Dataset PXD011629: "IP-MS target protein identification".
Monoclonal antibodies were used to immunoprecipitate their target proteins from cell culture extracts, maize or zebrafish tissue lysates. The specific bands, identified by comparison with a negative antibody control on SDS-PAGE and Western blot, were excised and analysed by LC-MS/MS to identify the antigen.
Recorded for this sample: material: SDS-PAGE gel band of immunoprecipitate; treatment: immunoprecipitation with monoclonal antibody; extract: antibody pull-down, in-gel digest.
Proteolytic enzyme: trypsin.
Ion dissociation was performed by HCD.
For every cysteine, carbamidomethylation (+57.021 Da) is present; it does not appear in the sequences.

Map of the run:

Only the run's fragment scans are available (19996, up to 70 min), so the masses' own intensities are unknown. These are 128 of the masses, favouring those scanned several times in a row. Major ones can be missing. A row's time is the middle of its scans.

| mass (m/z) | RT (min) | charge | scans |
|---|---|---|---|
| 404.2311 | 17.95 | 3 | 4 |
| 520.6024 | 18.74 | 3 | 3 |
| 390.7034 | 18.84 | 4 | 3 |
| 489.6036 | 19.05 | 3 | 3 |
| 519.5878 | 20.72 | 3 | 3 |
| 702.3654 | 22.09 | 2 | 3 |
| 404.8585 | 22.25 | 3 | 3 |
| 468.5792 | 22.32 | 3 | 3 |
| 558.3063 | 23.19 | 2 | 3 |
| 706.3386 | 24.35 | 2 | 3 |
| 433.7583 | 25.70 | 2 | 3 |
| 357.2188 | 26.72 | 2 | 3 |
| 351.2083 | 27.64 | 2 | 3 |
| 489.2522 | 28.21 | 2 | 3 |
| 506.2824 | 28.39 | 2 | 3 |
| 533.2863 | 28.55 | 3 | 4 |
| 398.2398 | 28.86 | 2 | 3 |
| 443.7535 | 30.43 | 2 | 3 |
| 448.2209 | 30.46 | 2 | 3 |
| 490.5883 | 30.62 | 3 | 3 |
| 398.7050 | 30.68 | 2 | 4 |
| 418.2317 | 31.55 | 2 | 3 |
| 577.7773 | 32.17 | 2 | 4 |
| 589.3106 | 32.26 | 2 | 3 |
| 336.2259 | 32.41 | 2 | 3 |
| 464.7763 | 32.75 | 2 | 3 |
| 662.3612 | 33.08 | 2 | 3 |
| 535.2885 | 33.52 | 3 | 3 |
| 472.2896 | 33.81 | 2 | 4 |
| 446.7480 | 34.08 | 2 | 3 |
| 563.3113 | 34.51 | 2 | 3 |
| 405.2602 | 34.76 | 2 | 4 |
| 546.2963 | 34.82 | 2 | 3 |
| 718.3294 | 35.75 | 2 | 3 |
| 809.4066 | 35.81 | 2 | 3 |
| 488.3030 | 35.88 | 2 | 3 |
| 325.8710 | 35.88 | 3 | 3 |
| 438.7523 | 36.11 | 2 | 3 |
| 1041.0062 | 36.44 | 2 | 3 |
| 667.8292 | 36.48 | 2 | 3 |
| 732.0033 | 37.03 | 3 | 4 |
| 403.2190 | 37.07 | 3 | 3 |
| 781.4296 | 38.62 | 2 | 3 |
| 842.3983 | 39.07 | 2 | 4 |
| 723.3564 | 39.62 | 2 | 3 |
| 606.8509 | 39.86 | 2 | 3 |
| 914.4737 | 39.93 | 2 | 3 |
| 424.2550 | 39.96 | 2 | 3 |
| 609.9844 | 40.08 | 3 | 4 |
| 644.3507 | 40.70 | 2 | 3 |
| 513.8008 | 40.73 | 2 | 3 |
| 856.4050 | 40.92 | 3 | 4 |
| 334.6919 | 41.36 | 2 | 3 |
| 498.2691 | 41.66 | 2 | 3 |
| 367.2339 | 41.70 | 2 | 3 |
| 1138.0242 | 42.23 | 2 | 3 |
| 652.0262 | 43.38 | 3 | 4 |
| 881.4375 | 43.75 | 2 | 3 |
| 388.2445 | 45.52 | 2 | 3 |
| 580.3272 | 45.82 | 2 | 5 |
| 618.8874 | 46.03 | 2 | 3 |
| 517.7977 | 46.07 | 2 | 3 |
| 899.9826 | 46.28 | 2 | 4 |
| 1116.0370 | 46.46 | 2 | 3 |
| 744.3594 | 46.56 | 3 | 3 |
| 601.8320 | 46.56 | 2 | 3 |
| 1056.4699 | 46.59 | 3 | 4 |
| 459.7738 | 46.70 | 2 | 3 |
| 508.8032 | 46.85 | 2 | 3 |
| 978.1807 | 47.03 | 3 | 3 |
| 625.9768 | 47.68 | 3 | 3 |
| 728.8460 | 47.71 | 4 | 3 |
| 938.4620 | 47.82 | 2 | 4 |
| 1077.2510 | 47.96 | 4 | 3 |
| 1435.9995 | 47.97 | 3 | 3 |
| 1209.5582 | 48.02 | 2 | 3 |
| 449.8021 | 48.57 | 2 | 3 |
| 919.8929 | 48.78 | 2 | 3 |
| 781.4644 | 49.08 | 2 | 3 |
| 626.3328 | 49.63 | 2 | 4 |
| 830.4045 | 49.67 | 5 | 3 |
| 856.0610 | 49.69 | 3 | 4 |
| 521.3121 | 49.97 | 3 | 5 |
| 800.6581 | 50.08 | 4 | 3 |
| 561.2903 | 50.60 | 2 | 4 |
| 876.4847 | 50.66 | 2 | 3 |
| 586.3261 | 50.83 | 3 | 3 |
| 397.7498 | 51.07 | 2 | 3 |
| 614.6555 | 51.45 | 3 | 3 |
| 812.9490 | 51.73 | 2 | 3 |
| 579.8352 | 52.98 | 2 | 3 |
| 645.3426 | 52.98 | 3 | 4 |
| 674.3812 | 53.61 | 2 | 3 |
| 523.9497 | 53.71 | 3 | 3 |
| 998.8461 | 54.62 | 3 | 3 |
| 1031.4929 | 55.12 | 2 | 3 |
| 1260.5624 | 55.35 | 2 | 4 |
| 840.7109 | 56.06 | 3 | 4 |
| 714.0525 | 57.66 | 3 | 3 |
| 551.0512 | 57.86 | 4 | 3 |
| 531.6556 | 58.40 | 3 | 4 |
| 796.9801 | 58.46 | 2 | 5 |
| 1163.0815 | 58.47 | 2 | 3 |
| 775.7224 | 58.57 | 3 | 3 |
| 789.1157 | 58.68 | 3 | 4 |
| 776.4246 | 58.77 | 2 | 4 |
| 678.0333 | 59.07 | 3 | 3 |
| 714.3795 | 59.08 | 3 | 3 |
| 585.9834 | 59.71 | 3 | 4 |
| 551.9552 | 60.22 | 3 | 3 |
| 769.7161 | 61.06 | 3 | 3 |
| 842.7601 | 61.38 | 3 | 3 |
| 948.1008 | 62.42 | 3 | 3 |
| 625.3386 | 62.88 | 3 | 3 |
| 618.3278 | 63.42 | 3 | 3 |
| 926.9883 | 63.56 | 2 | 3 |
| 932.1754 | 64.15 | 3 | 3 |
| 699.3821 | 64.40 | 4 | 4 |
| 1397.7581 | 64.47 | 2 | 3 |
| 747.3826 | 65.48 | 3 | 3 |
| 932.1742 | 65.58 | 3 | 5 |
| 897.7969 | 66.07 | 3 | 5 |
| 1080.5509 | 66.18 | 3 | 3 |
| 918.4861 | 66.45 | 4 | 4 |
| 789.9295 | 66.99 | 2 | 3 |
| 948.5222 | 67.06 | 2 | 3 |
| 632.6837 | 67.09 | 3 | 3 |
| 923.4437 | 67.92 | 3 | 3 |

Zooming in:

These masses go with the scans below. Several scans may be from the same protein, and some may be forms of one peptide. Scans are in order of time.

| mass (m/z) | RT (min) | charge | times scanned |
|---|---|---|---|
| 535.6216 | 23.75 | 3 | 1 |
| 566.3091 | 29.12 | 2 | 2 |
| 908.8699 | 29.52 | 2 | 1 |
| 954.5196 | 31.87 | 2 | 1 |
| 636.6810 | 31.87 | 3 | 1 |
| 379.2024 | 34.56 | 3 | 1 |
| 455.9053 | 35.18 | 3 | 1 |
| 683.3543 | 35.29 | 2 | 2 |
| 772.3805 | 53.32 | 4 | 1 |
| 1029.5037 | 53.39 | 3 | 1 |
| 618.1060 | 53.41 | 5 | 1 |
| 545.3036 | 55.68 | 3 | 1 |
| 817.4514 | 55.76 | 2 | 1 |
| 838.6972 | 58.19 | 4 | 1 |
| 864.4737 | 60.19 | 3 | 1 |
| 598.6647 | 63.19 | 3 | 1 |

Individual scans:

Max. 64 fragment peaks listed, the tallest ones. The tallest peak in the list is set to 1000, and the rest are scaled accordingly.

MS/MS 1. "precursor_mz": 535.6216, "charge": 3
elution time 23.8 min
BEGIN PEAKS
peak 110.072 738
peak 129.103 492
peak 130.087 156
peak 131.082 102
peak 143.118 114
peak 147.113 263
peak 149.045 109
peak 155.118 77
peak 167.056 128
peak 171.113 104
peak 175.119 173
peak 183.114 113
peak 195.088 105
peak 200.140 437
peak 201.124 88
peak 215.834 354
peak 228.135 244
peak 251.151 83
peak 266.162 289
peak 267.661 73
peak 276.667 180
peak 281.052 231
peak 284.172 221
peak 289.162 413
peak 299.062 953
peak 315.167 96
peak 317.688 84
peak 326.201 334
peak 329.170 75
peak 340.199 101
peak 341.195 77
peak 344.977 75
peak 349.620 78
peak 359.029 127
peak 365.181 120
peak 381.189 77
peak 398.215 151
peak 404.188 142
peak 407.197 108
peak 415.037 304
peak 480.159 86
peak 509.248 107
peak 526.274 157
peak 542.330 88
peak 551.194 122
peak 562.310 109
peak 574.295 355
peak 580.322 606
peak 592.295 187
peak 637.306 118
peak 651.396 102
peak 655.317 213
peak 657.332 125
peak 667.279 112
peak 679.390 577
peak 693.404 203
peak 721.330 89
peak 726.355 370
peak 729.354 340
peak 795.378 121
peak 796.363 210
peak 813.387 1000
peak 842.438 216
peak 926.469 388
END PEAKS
Interpretation: HKGSVAVLSAEQNHK
ID confidence: firm
Annotation: 813.387 -> y7, 110.072 -> immonium H, 580.322 -> b6, 679.390 -> b7, 129.103 -> y1-H2O, 926.469 -> y8, 726.355 -> y6, 266.162 -> b2, 147.113 -> y1, 284.172 -> y2, 655.317 -> y5, 796.363 -> y7-NH3, 526.274 -> y4, 130.087 -> y1-NH3, 398.215 -> y3, 795.378 -> y7-H2O, 637.306 -> y5-H2O, 143.118 -> int VA-CO, 183.114 -> int LS-H2O, 562.310 -> b6-H2O, 407.197 -> y7^2, 509.248 -> y4-NH3, 171.113 -> int VA, 651.396 -> a7, 340.199 -> b7^2, 315.167 -> int GSVA, 201.124 -> int LS, 381.189 -> y3-NH3

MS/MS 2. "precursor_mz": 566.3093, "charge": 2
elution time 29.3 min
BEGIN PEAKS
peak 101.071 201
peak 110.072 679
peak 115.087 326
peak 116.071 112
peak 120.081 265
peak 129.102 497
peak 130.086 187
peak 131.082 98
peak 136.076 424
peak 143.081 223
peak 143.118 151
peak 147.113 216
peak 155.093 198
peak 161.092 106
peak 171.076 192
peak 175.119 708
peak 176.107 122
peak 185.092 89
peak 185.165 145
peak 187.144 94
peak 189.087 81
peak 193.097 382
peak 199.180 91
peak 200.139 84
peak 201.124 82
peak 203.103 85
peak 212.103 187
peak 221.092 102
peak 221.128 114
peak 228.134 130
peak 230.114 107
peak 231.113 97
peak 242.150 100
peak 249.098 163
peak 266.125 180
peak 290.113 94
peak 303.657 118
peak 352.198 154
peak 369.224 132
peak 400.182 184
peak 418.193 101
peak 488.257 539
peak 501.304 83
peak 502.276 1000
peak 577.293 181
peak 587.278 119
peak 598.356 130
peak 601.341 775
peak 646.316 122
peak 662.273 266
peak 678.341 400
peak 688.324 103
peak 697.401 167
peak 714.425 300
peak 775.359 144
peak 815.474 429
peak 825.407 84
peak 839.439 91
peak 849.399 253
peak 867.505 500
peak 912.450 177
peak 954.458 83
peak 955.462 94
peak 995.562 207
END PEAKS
Interpretation: STQTILGQQR
ID confidence: firm
Annotation: 601.341 -> y5, 175.119 -> y1, 488.257 -> y4, 815.474 -> y7, 714.425 -> y6, 101.071 -> immonium Q, 171.076 -> b2-H2O, 400.182 -> b4-H2O, 697.401 -> y6-NH3, 161.092 -> a2, 418.193 -> b4, 189.087 -> b2

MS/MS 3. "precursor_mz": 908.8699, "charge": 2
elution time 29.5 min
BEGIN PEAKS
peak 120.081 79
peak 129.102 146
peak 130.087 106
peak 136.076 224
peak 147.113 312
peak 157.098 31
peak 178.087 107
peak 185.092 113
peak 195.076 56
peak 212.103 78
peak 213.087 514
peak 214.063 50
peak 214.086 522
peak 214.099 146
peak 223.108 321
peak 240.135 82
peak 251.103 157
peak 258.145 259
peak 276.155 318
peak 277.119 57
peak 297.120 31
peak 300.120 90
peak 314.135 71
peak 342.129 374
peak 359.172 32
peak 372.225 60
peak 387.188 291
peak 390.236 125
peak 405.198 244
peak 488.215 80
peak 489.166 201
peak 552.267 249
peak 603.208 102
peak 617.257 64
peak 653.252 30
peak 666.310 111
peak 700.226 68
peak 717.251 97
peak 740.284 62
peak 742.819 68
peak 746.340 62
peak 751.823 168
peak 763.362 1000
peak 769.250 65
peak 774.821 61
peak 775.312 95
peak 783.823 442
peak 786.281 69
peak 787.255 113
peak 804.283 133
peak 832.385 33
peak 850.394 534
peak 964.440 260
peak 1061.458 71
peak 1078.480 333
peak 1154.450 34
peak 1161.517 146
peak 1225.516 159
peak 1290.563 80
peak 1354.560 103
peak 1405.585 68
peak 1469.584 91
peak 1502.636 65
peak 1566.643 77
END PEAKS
Interpretation: YSPDEM(+15.99)NNSPNFEEK
ID confidence: firm
Annotation: 763.362 -> y6, 850.394 -> y7, 213.087 -> int PD, 783.823 -> y13^2, 342.129 -> int PDE, 1078.480 -> y9, 223.108 -> a2, 276.155 -> y2, 147.113 -> y1, 387.188 -> y3-H2O, 964.440 -> y8, 258.145 -> y2-H2O, 552.267 -> y4, 405.198 -> y3, 136.076 -> immonium Y, 489.166 -> int PDEM(+15.99), 751.823 -> y13-CH4SO^2, 1225.516 -> y10, 251.103 -> b2, 129.102 -> y1-H2O, 1161.517 -> y10-CH4SO, 185.092 -> int SP, 666.310 -> y5, 130.087 -> y1-NH3, 1354.560 -> y11, 603.208 -> int PDEM(+15.99)N, 717.251 -> int PDEM(+15.99)NN, 775.312 -> y13-NH3^2, 1469.584 -> y12, 300.120 -> int SPD, 1290.563 -> y11-CH4SO, 488.215 -> int PNFE, 120.081 -> immonium F, 212.103 -> int PN, 1566.643 -> y13, 1061.458 -> y9-NH3, 1405.585 -> y12-CH4SO, 1502.636 -> y13-CH4SO, 617.257 -> int PNFEE, 746.340 -> y6-NH3, 774.821 -> y13-H2O^2, 277.119 -> int FE, 832.385 -> y7-H2O, 359.172 -> int PNF, 157.098 -> int SP-CO

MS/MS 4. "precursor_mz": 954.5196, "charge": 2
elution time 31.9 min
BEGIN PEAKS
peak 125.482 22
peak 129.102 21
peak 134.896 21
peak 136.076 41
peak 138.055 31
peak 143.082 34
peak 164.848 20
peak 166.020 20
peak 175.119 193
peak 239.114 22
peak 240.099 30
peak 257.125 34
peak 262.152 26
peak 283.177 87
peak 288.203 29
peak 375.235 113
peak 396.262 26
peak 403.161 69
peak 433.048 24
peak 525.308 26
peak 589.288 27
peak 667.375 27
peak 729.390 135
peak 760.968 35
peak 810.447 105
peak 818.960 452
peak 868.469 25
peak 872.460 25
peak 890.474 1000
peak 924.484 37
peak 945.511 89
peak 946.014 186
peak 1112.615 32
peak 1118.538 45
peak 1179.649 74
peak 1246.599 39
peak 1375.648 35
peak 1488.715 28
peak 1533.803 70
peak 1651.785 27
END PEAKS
Interpretation: AAEPGKLEQVRPQELSR
ID confidence: firm
Annotation: 818.960 -> y14^2, 175.119 -> y1, 946.014 -> p-NH3^2, 729.390 -> y6, 375.235 -> y3, 810.447 -> y14-NH3^2, 945.511 -> p-H2O^2, 283.177 -> int PGK, 1179.649 -> b11, 1533.803 -> b14, 924.484 -> b9, 143.082 -> b2, 1112.615 -> y9, 667.375 -> b7, 262.152 -> y2, 396.262 -> int PGKL, 525.308 -> int PGKLE, 868.469 -> y7-NH3

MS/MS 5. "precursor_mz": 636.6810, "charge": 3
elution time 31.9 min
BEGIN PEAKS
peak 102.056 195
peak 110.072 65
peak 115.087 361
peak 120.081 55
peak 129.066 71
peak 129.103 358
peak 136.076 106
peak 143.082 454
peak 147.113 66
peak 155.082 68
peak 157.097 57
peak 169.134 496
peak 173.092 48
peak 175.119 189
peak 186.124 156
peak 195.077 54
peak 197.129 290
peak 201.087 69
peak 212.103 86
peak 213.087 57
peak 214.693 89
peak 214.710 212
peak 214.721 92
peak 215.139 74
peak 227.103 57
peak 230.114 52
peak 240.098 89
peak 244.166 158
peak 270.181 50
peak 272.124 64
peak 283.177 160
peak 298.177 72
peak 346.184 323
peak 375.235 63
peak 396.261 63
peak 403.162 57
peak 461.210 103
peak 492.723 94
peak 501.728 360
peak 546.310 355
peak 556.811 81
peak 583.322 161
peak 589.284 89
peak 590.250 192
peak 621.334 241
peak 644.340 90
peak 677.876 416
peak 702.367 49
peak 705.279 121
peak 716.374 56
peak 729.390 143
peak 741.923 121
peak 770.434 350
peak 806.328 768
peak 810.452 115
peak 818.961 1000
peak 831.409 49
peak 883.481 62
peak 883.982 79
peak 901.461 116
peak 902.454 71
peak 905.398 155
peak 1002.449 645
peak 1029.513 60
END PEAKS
Same neutral mass as scan 4, in a different charge state and at about the same time. Recurring here: that scan's b2, y1, y3, y6 and y14^2.
Interpretation: AAEPGKLEQVRPQELSR
ID confidence: firm
Annotation: 818.961 -> y14^2, 143.082 -> b2, 677.876 -> y11^2, 115.087 -> a2, 546.310 -> y14^3, 770.434 -> y13^2, 621.334 -> y10^2, 102.056 -> immonium E, 175.119 -> y1, 283.177 -> int PGK, 729.390 -> y6, 741.923 -> y12^2, 810.452 -> y14-NH3^2, 556.811 -> y9^2, 883.982 -> y15^2 iso1, 272.124 -> b3, 375.235 -> y3, 396.261 -> int PGKL, 883.481 -> y15^2

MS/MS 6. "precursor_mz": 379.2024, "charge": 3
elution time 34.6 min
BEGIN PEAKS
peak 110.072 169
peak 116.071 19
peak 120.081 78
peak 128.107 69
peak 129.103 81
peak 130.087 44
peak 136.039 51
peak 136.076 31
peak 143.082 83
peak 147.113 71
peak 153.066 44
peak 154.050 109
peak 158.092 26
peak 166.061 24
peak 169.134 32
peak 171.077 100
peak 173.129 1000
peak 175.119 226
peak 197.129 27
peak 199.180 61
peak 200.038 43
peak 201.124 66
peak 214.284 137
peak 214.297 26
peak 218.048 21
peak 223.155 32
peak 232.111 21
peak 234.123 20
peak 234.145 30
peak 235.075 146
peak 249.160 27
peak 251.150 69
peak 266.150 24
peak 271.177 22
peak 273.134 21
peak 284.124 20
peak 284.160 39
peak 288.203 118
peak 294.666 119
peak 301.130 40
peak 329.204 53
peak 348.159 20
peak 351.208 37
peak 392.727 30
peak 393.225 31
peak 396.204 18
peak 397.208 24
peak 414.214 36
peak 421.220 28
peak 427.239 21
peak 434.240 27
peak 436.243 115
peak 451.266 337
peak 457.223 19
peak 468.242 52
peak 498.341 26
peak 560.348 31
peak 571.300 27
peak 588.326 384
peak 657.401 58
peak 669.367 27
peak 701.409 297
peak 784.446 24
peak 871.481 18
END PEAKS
Interpretation: SLSM(+15.99)LHYIR
ID confidence: firm
Annotation: 173.129 -> a2, 588.326 -> y4, 451.266 -> y3, 701.409 -> y5, 175.119 -> y1, 110.072 -> immonium H, 235.075 -> int SM(+15.99), 294.666 -> y4^2, 288.203 -> y2, 436.243 -> y7-CH4SO^2, 251.150 -> int LH, 201.124 -> b2, 468.242 -> y7^2, 301.130 -> int HY, 351.208 -> y5^2, 414.214 -> int LHY, 223.155 -> int LH-CO, 136.076 -> immonium Y, 434.240 -> y3-NH3, 571.300 -> y4-NH3, 158.092 -> y1-NH3, 784.446 -> y6-CH4SO, 271.177 -> y2-NH3, 273.134 -> int HY-CO, 348.159 -> int LSM(+15.99), 871.481 -> y7-CH4SO

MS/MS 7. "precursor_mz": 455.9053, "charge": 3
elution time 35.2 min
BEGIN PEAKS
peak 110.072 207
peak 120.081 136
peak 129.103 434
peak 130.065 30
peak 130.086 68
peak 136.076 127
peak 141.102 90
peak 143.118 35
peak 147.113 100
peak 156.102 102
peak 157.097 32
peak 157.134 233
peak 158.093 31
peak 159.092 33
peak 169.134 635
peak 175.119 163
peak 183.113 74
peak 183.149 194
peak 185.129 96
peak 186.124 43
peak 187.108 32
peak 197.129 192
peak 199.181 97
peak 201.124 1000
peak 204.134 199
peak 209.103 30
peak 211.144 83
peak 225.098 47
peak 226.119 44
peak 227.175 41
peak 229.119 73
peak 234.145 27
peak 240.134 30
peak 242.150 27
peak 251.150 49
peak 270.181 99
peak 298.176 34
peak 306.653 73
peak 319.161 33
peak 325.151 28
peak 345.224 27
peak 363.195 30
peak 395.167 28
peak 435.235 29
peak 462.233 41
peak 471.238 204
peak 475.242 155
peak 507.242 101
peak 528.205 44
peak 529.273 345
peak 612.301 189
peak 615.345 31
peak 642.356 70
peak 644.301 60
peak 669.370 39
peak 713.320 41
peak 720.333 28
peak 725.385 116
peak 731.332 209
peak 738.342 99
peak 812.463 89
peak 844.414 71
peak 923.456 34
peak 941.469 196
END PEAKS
Interpretation: DIPVPLSHSTN(+0.98)GK
ID confidence: firm
Annotation: 201.124 -> a2, 129.103 -> y1-H2O, 731.332 -> y7, 110.072 -> immonium H, 471.238 -> y9^2, 204.134 -> y2, 941.469 -> y9, 507.242 -> y5, 147.113 -> y1, 229.119 -> b2, 844.414 -> y8, 130.086 -> y1-NH3, 644.301 -> y6, 186.124 -> y2-H2O, 713.320 -> y7-H2O, 462.233 -> y9-H2O^2, 923.456 -> y9-H2O, 298.176 -> a3, 319.161 -> y3, 187.108 -> y2-NH3, 435.235 -> int PLSH

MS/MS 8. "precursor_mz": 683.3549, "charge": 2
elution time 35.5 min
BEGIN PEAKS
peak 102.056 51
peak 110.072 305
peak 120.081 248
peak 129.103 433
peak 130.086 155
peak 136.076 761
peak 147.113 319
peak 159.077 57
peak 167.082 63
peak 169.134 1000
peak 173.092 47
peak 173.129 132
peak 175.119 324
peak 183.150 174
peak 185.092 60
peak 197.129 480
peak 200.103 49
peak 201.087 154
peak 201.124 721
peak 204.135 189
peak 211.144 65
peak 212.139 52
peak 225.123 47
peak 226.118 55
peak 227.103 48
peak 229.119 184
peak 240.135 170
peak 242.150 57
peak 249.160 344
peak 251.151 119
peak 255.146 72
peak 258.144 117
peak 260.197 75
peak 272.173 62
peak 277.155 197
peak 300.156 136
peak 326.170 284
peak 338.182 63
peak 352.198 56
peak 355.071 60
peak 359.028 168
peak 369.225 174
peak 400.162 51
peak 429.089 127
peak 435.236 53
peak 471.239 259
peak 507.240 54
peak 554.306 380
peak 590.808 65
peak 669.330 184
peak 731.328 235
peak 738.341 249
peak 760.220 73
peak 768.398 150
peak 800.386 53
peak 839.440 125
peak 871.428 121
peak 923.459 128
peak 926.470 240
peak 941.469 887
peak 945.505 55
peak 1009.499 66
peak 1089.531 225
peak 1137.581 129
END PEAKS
Same neutral mass as scan 7, in a different charge state and at about the same time. The peaks in common include that scan's b2, y1, y2, y5, y7, y9 and y9^2.
Interpretation: DIPVPLSHSTN(+0.98)GK
ID confidence: good
Annotation: 941.469 -> y9, 201.124 -> a2, 129.103 -> y1-H2O, 147.113 -> y1, 110.072 -> immonium H, 326.170 -> b3, 471.239 -> y9^2, 731.328 -> y7, 204.135 -> y2, 229.119 -> b2, 130.086 -> y1-NH3, 1137.581 -> y11, 923.459 -> y9-H2O, 338.182 -> int LSH, 507.240 -> y5, 435.236 -> int PLSH

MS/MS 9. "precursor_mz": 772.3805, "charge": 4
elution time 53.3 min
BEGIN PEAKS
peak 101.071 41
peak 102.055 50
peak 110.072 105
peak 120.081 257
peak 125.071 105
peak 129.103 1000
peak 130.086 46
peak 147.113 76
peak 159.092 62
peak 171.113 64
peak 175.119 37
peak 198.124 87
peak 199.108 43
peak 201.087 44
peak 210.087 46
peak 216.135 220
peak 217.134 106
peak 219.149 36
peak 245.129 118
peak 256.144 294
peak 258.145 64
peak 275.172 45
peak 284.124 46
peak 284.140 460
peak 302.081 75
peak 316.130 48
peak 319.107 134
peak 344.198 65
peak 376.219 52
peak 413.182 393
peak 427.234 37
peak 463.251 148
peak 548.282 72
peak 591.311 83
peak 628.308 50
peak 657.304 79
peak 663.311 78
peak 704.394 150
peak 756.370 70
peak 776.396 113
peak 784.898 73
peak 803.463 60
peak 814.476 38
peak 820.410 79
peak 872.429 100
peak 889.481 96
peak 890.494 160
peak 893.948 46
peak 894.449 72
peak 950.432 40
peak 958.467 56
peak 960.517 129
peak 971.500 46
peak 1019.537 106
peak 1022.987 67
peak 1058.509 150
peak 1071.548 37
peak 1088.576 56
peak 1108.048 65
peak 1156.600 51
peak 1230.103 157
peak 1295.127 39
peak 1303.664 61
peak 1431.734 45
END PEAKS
Interpretation: SKPWEPFVAEEFAHQFHESVLQSTQK
ID confidence: firm
Annotation: 129.103 -> y1-H2O, 284.140 -> int PW, 413.182 -> int PWE, 256.144 -> int PW-CO, 120.081 -> immonium F, 216.135 -> b2, 890.494 -> y8, 1230.103 -> y21^2, 704.394 -> y6, 1058.509 -> y18^2, 463.251 -> y4, 245.129 -> int PF, 1019.537 -> y9, 217.134 -> int PF-CO, 110.072 -> immonium H, 872.429 -> b7, 198.124 -> b2-H2O, 591.311 -> y5, 657.304 -> int PWEPF, 820.410 -> y14^2, 147.113 -> y1, 784.898 -> y13^2, 894.449 -> y15^2 iso1, 756.370 -> int PWEPFV, 1022.987 -> y17^2, 344.198 -> int PFV, 1108.048 -> y19^2, 171.113 -> int VA, 258.145 -> y2-NH3, 159.092 -> immonium W, 1303.664 -> y11, 803.463 -> y7, 958.467 -> y16^2, 376.219 -> y3, 1156.600 -> y10, 102.055 -> immonium E, 628.308 -> b5, 316.130 -> int WE, 971.500 -> b8, 130.086 -> y1-NH3, 893.948 -> y15^2, 275.172 -> y2, 1431.734 -> y12, 201.087 -> int AE, 199.108 -> b2-NH3, 101.071 -> immonium Q

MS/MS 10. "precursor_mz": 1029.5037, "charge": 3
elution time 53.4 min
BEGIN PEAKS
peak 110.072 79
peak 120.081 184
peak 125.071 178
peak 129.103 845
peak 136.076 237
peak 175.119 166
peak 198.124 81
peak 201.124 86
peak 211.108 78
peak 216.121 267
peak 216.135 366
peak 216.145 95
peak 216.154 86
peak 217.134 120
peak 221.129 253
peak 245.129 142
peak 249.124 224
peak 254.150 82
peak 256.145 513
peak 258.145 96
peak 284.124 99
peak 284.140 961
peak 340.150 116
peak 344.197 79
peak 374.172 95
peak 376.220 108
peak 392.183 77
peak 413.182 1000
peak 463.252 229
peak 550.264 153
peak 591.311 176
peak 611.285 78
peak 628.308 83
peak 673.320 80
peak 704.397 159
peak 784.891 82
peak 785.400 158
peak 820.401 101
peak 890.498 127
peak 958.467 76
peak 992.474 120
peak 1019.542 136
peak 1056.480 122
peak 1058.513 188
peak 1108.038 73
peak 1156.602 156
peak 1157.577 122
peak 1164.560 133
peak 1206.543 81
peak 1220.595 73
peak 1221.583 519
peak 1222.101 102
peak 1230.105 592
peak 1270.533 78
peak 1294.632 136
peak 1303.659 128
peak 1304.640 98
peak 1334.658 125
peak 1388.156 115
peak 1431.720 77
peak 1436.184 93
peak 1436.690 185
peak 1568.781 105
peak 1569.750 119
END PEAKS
Same neutral mass as scan 9, at another charge and at about the same time. The peaks in common include scan 9's y11, y12, y13^2, y14^2, y16^2, y18^2, y19^2 and y21^2.
Interpretation: SKPWEPFVAEEFAHQFHESVLQSTQK
ID confidence: firm
Annotation: 413.182 -> int PWE, 129.103 -> y1-H2O, 1230.105 -> y21^2, 1221.583 -> y21-NH3^2, 216.135 -> b2, 463.252 -> y4, 1058.513 -> y18^2, 1436.690 -> y24^2 iso1, 120.081 -> immonium F, 591.311 -> y5, 704.397 -> y6, 1156.602 -> y10, 1019.542 -> y9, 1294.632 -> y22^2, 1303.659 -> y11, 890.498 -> y8, 376.220 -> y3, 1568.781 -> y13, 820.401 -> y14^2, 258.145 -> y2-NH3, 374.172 -> int EPF, 1436.184 -> y24^2, 628.308 -> b5, 784.891 -> y13^2, 198.124 -> b2-H2O, 673.320 -> int PFVAEE, 110.072 -> immonium H, 344.197 -> int PFV, 611.285 -> b5-NH3, 1431.720 -> y12, 958.467 -> y16^2, 1108.038 -> y19^2

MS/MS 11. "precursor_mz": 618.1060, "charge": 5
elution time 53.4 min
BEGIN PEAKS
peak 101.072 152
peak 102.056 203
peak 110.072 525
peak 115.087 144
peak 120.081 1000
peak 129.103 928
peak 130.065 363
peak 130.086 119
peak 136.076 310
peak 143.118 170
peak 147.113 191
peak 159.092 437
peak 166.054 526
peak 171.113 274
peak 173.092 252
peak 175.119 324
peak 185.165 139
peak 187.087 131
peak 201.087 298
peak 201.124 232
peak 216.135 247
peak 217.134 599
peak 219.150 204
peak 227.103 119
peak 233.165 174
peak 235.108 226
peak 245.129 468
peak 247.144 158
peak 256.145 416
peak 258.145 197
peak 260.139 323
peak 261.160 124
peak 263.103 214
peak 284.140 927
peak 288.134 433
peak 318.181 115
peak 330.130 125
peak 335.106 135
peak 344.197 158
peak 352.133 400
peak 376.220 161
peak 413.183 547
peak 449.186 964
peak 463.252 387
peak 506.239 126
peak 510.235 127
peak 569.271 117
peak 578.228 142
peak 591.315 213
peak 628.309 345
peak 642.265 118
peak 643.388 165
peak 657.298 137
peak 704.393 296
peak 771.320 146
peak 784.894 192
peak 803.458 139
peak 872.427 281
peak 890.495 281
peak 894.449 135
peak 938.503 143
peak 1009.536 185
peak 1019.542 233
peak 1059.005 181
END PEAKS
Same neutral mass as scan 9, at another charge and at about the same time. Shared peaks include that scan's y3, y4, y5, y6, y7, y8, y9 and y13^2.
Interpretation: SKPWEPFVAEEFAHQFHESVLQSTQK
ID confidence: good
Annotation: 120.081 -> immonium F, 129.103 -> y1-H2O, 413.183 -> int PWE, 110.072 -> immonium H, 159.092 -> immonium W, 463.252 -> y4, 628.309 -> b5, 704.393 -> y6, 872.427 -> b7, 890.495 -> y8, 216.135 -> b2, 1019.542 -> y9, 591.315 -> y5, 102.056 -> immonium E, 258.145 -> y2-NH3, 784.894 -> y13^2, 147.113 -> y1, 376.220 -> y3, 344.197 -> int PFV, 101.072 -> immonium Q, 803.458 -> y7, 510.235 -> int PWEP, 330.130 -> int AEE, 130.086 -> y1-NH3, 318.181 -> int FVA

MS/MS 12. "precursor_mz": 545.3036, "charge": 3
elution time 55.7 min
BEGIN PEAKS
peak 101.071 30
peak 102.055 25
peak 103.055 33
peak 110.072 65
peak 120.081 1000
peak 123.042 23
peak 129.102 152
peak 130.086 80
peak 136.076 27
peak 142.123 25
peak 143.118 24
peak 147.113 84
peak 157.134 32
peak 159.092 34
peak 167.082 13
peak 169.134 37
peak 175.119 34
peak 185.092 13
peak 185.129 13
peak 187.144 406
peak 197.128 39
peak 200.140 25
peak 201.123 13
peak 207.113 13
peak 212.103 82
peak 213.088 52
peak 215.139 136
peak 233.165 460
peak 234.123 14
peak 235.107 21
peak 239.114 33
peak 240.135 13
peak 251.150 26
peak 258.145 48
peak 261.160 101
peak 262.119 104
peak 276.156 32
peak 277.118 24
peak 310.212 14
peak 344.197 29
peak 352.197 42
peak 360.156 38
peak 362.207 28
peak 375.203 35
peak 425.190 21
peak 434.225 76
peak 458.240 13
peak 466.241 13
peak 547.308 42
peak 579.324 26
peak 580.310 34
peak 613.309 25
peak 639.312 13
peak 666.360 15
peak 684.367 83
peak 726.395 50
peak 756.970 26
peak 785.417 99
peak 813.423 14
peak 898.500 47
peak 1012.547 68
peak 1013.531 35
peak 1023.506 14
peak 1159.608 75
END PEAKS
Interpretation: FLTIFNLTHISAEK
ID confidence: firm
Annotation: 120.081 -> immonium F, 233.165 -> a2, 187.144 -> int LT-CO, 129.102 -> y1-H2O, 215.139 -> int LT, 262.119 -> int FN, 261.160 -> b2, 785.417 -> y7, 147.113 -> y1, 684.367 -> y6, 130.086 -> y1-NH3, 434.225 -> y4, 1159.608 -> y10, 1012.547 -> y9, 110.072 -> immonium H, 258.145 -> y2-H2O, 898.500 -> y8, 547.308 -> y5, 352.197 -> int LTH, 197.128 -> int LT-H2O, 375.203 -> int IFN, 580.310 -> y10^2, 239.114 -> int TH, 276.156 -> y2, 344.197 -> b3-H2O, 362.207 -> b3, 251.150 -> int HI, 102.055 -> immonium E, 666.360 -> y6-H2O, 234.123 -> int FN-CO, 466.241 -> int NLTH, 201.123 -> int IS

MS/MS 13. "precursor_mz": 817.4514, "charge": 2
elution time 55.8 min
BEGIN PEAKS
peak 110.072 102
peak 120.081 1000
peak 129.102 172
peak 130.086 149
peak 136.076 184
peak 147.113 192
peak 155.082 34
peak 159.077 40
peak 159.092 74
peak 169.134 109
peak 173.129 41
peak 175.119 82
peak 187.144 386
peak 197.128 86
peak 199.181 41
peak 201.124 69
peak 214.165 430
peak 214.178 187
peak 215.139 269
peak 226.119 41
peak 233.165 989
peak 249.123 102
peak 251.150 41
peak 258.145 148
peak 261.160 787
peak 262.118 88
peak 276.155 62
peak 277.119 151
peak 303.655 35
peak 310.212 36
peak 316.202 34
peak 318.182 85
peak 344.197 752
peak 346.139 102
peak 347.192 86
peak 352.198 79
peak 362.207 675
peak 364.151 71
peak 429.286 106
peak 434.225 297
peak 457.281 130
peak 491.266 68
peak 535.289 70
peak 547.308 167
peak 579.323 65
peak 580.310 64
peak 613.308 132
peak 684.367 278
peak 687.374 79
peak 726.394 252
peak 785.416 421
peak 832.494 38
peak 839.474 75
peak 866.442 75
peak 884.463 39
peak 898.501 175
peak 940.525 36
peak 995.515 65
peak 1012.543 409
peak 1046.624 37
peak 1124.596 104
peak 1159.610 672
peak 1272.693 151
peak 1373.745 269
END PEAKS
The same neutral mass as scan 12, at another charge and at about the same time. Shared peaks include that scan's y4, y5, y6, y7, y8, y9, y10 and y10^2.
Interpretation: FLTIFNLTHISAEK
ID confidence: firm
Annotation: 120.081 -> immonium F, 233.165 -> a2, 261.160 -> b2, 344.197 -> b3-H2O, 362.207 -> b3, 1159.610 -> y10, 785.416 -> y7, 1012.543 -> y9, 187.144 -> int LT-CO, 434.225 -> y4, 684.367 -> y6, 1373.745 -> y12, 215.139 -> int LT, 147.113 -> y1, 898.501 -> y8, 129.102 -> y1-H2O, 547.308 -> y5, 1272.693 -> y11, 130.086 -> y1-NH3, 258.145 -> y2-H2O, 457.281 -> b4-H2O, 110.072 -> immonium H, 262.118 -> int FN, 347.192 -> y3, 197.128 -> int LT-H2O, 352.198 -> int LTH, 687.374 -> y12^2, 201.124 -> int IS, 995.515 -> y9-NH3, 580.310 -> y10^2, 276.155 -> y2, 173.129 -> int IS-CO, 251.150 -> int HI, 159.077 -> int SA

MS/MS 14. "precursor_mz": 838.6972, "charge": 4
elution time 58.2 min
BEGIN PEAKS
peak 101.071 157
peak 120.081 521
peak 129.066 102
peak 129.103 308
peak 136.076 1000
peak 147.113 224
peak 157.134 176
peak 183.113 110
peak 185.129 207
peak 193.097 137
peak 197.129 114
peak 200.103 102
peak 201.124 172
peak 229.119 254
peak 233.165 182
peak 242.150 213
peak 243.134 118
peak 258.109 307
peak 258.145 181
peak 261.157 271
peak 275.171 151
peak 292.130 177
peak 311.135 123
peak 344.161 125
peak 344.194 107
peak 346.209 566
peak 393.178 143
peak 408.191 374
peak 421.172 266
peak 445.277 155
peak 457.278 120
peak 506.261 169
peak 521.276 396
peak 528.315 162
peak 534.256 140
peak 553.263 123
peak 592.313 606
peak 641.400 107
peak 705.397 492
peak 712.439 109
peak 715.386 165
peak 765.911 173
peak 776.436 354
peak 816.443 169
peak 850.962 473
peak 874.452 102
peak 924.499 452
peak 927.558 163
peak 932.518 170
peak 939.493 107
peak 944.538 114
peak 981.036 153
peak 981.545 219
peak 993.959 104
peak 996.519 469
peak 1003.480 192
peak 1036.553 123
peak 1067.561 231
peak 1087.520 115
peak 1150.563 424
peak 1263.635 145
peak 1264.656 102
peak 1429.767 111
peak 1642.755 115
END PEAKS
Interpretation: LDTSSEKLEFLQLFGLTTQQQKEELVAQK
ID confidence: firm
Annotation: 592.313 -> y10-NH3^2, 346.209 -> y3, 120.081 -> immonium F, 850.962 -> y15^2, 924.499 -> y16^2, 1150.563 -> b10, 129.103 -> y1-H2O, 261.157 -> int FL, 229.119 -> b2, 1067.561 -> b19-H2O^2, 147.113 -> y1, 981.545 -> y17^2 iso1, 242.150 -> int LQ, 233.165 -> int FL-CO, 258.145 -> y2-NH3, 765.911 -> y13^2, 201.124 -> a2, 816.443 -> y7, 715.386 -> y12^2, 101.071 -> immonium Q, 445.277 -> y4, 981.036 -> y17^2, 275.171 -> y2, 1263.635 -> b11, 1036.553 -> y18-NH3^2, 243.134 -> int LE, 944.538 -> y8, 1429.767 -> y12, 200.103 -> int AQ, 874.452 -> b8

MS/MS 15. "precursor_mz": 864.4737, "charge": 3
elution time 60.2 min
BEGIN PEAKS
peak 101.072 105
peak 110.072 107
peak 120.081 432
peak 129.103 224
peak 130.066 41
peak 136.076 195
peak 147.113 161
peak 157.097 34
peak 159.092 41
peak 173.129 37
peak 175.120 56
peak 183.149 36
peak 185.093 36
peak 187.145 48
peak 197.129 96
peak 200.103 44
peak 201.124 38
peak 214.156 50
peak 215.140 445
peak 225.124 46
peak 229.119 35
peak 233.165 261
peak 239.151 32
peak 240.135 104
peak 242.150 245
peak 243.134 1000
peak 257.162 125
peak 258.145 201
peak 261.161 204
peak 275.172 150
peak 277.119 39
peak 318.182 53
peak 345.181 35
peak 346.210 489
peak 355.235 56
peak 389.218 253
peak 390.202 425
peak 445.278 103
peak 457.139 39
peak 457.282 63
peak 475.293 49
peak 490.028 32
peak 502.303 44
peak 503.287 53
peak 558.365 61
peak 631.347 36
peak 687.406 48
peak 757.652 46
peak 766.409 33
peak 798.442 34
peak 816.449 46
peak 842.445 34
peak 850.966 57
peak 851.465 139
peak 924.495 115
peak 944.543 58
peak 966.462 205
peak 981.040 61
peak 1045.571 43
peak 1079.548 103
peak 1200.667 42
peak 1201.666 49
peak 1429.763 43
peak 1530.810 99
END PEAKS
Compared with scan 14, this peptide measures about 760.36 Da lighter. Recurring here: scan 14's y3, y4, y7, y8, y12, y15^2, y16^2 and y17^2. Moved by the same mass: that scan's b10 to 390.202 (b3 here), b11 to 503.287 (b4 here).
Interpretation: LEFLQLFGLTTQQQKEELVAQK
ID confidence: firm
Annotation: 243.134 -> b2, 346.210 -> y3, 215.140 -> a2, 120.081 -> immonium F, 390.202 -> b3, 233.165 -> int FL-CO, 389.218 -> int FLQ, 242.150 -> int LQ, 129.103 -> y1-H2O, 261.161 -> int FL, 258.145 -> y2-NH3, 147.113 -> y1, 275.172 -> y2, 257.162 -> y2-H2O, 924.495 -> y16^2, 101.072 -> immonium Q, 445.278 -> y4, 1530.810 -> y13, 981.040 -> y17^2, 558.365 -> y5, 944.543 -> y8, 850.966 -> y15^2, 355.235 -> int LQL, 318.182 -> int LFG, 503.287 -> b4, 214.156 -> int LQ-CO, 475.293 -> a4, 1201.666 -> y10 iso1, 687.406 -> y6, 816.449 -> y7, 225.124 -> b2-H2O, 200.103 -> int AQ, 502.303 -> int FLQL, 1429.763 -> y12, 1200.667 -> y10, 277.119 -> int EF, 631.347 -> b5, 798.442 -> y7-H2O, 842.445 -> y15-NH3^2

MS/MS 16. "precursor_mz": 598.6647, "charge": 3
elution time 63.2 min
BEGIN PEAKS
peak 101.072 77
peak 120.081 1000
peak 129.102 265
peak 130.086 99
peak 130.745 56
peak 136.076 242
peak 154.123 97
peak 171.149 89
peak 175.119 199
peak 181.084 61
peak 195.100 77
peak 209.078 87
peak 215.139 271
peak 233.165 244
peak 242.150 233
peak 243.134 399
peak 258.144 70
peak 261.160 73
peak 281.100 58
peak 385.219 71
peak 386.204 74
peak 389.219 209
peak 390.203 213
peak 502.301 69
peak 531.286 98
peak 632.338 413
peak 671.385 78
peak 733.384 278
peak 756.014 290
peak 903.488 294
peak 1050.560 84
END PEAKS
Against scan 15, the neutral mass is about 797.43 Da lighter. Shared peaks include that scan's b2 and b3. Shifted by that mass: that scan's y12 to 632.338 (y5 here), y13 to 733.384 (y6 here).
Interpretation: LEFLQLFGLTTQQQK
ID confidence: firm
Annotation: 120.081 -> immonium F, 632.338 -> y5, 243.134 -> b2, 903.488 -> y8, 733.384 -> y6, 215.139 -> a2, 129.102 -> y1-H2O, 233.165 -> int FL-CO, 242.150 -> int LQ, 390.203 -> b3, 389.219 -> int FLQ, 130.086 -> y1-NH3, 531.286 -> y4, 1050.560 -> y9, 101.072 -> immonium Q, 386.204 -> y3-NH3, 261.160 -> int FL, 385.219 -> y3-H2O, 258.144 -> y2-NH3, 502.301 -> int FLQL

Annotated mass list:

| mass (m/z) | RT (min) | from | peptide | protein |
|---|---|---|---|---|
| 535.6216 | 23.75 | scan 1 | HKGSVAVLSAEQNHK | GSE1 |
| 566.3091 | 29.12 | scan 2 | STQTILGQQR | GSE1 |
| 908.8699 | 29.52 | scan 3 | YSPDEM(+15.99)NNSPNFEEK | GSE1 |
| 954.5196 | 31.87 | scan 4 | AAEPGKLEQVRPQELSR | GSE1 |
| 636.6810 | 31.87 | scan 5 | AAEPGKLEQVRPQELSR | GSE1 |
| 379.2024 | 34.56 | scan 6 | SLSM(+15.99)LHYIR | GSE1 |
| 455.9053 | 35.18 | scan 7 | DIPVPLSHSTN(+0.98)GK | GSE1 |
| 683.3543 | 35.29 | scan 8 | DIPVPLSHSTN(+0.98)GK | GSE1 |
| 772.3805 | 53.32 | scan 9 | SKPWEPFVAEEFAHQFHESVLQSTQK | GSE1 |
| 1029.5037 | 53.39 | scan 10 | SKPWEPFVAEEFAHQFHESVLQSTQK | GSE1 |
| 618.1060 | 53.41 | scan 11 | SKPWEPFVAEEFAHQFHESVLQSTQK | GSE1 |
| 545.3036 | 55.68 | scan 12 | FLTIFNLTHISAEK | GSE1 |
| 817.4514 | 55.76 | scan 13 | FLTIFNLTHISAEK | GSE1 |
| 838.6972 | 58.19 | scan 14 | LDTSSEKLEFLQLFGLTTQQQKEELVAQK | GSE1 |
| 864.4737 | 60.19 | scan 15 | LEFLQLFGLTTQQQKEELVAQK | GSE1 |
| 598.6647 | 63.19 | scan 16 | LEFLQLFGLTTQQQK | GSE1 |

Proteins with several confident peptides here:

- Scans 1, 2, 3, 4, 5, 6, 7, 8, 9, 10, 11, 12, 13, 14, 15 and 16: 11 peptides of Genetic suppressor element 1 (GSE1, Q14687, Homo sapiens). These scans cover residues 681-690, 786-814, 849-863, 866-879, 946-962, 985-993, 999-1037 and 1042-1056 of its 1217 residues.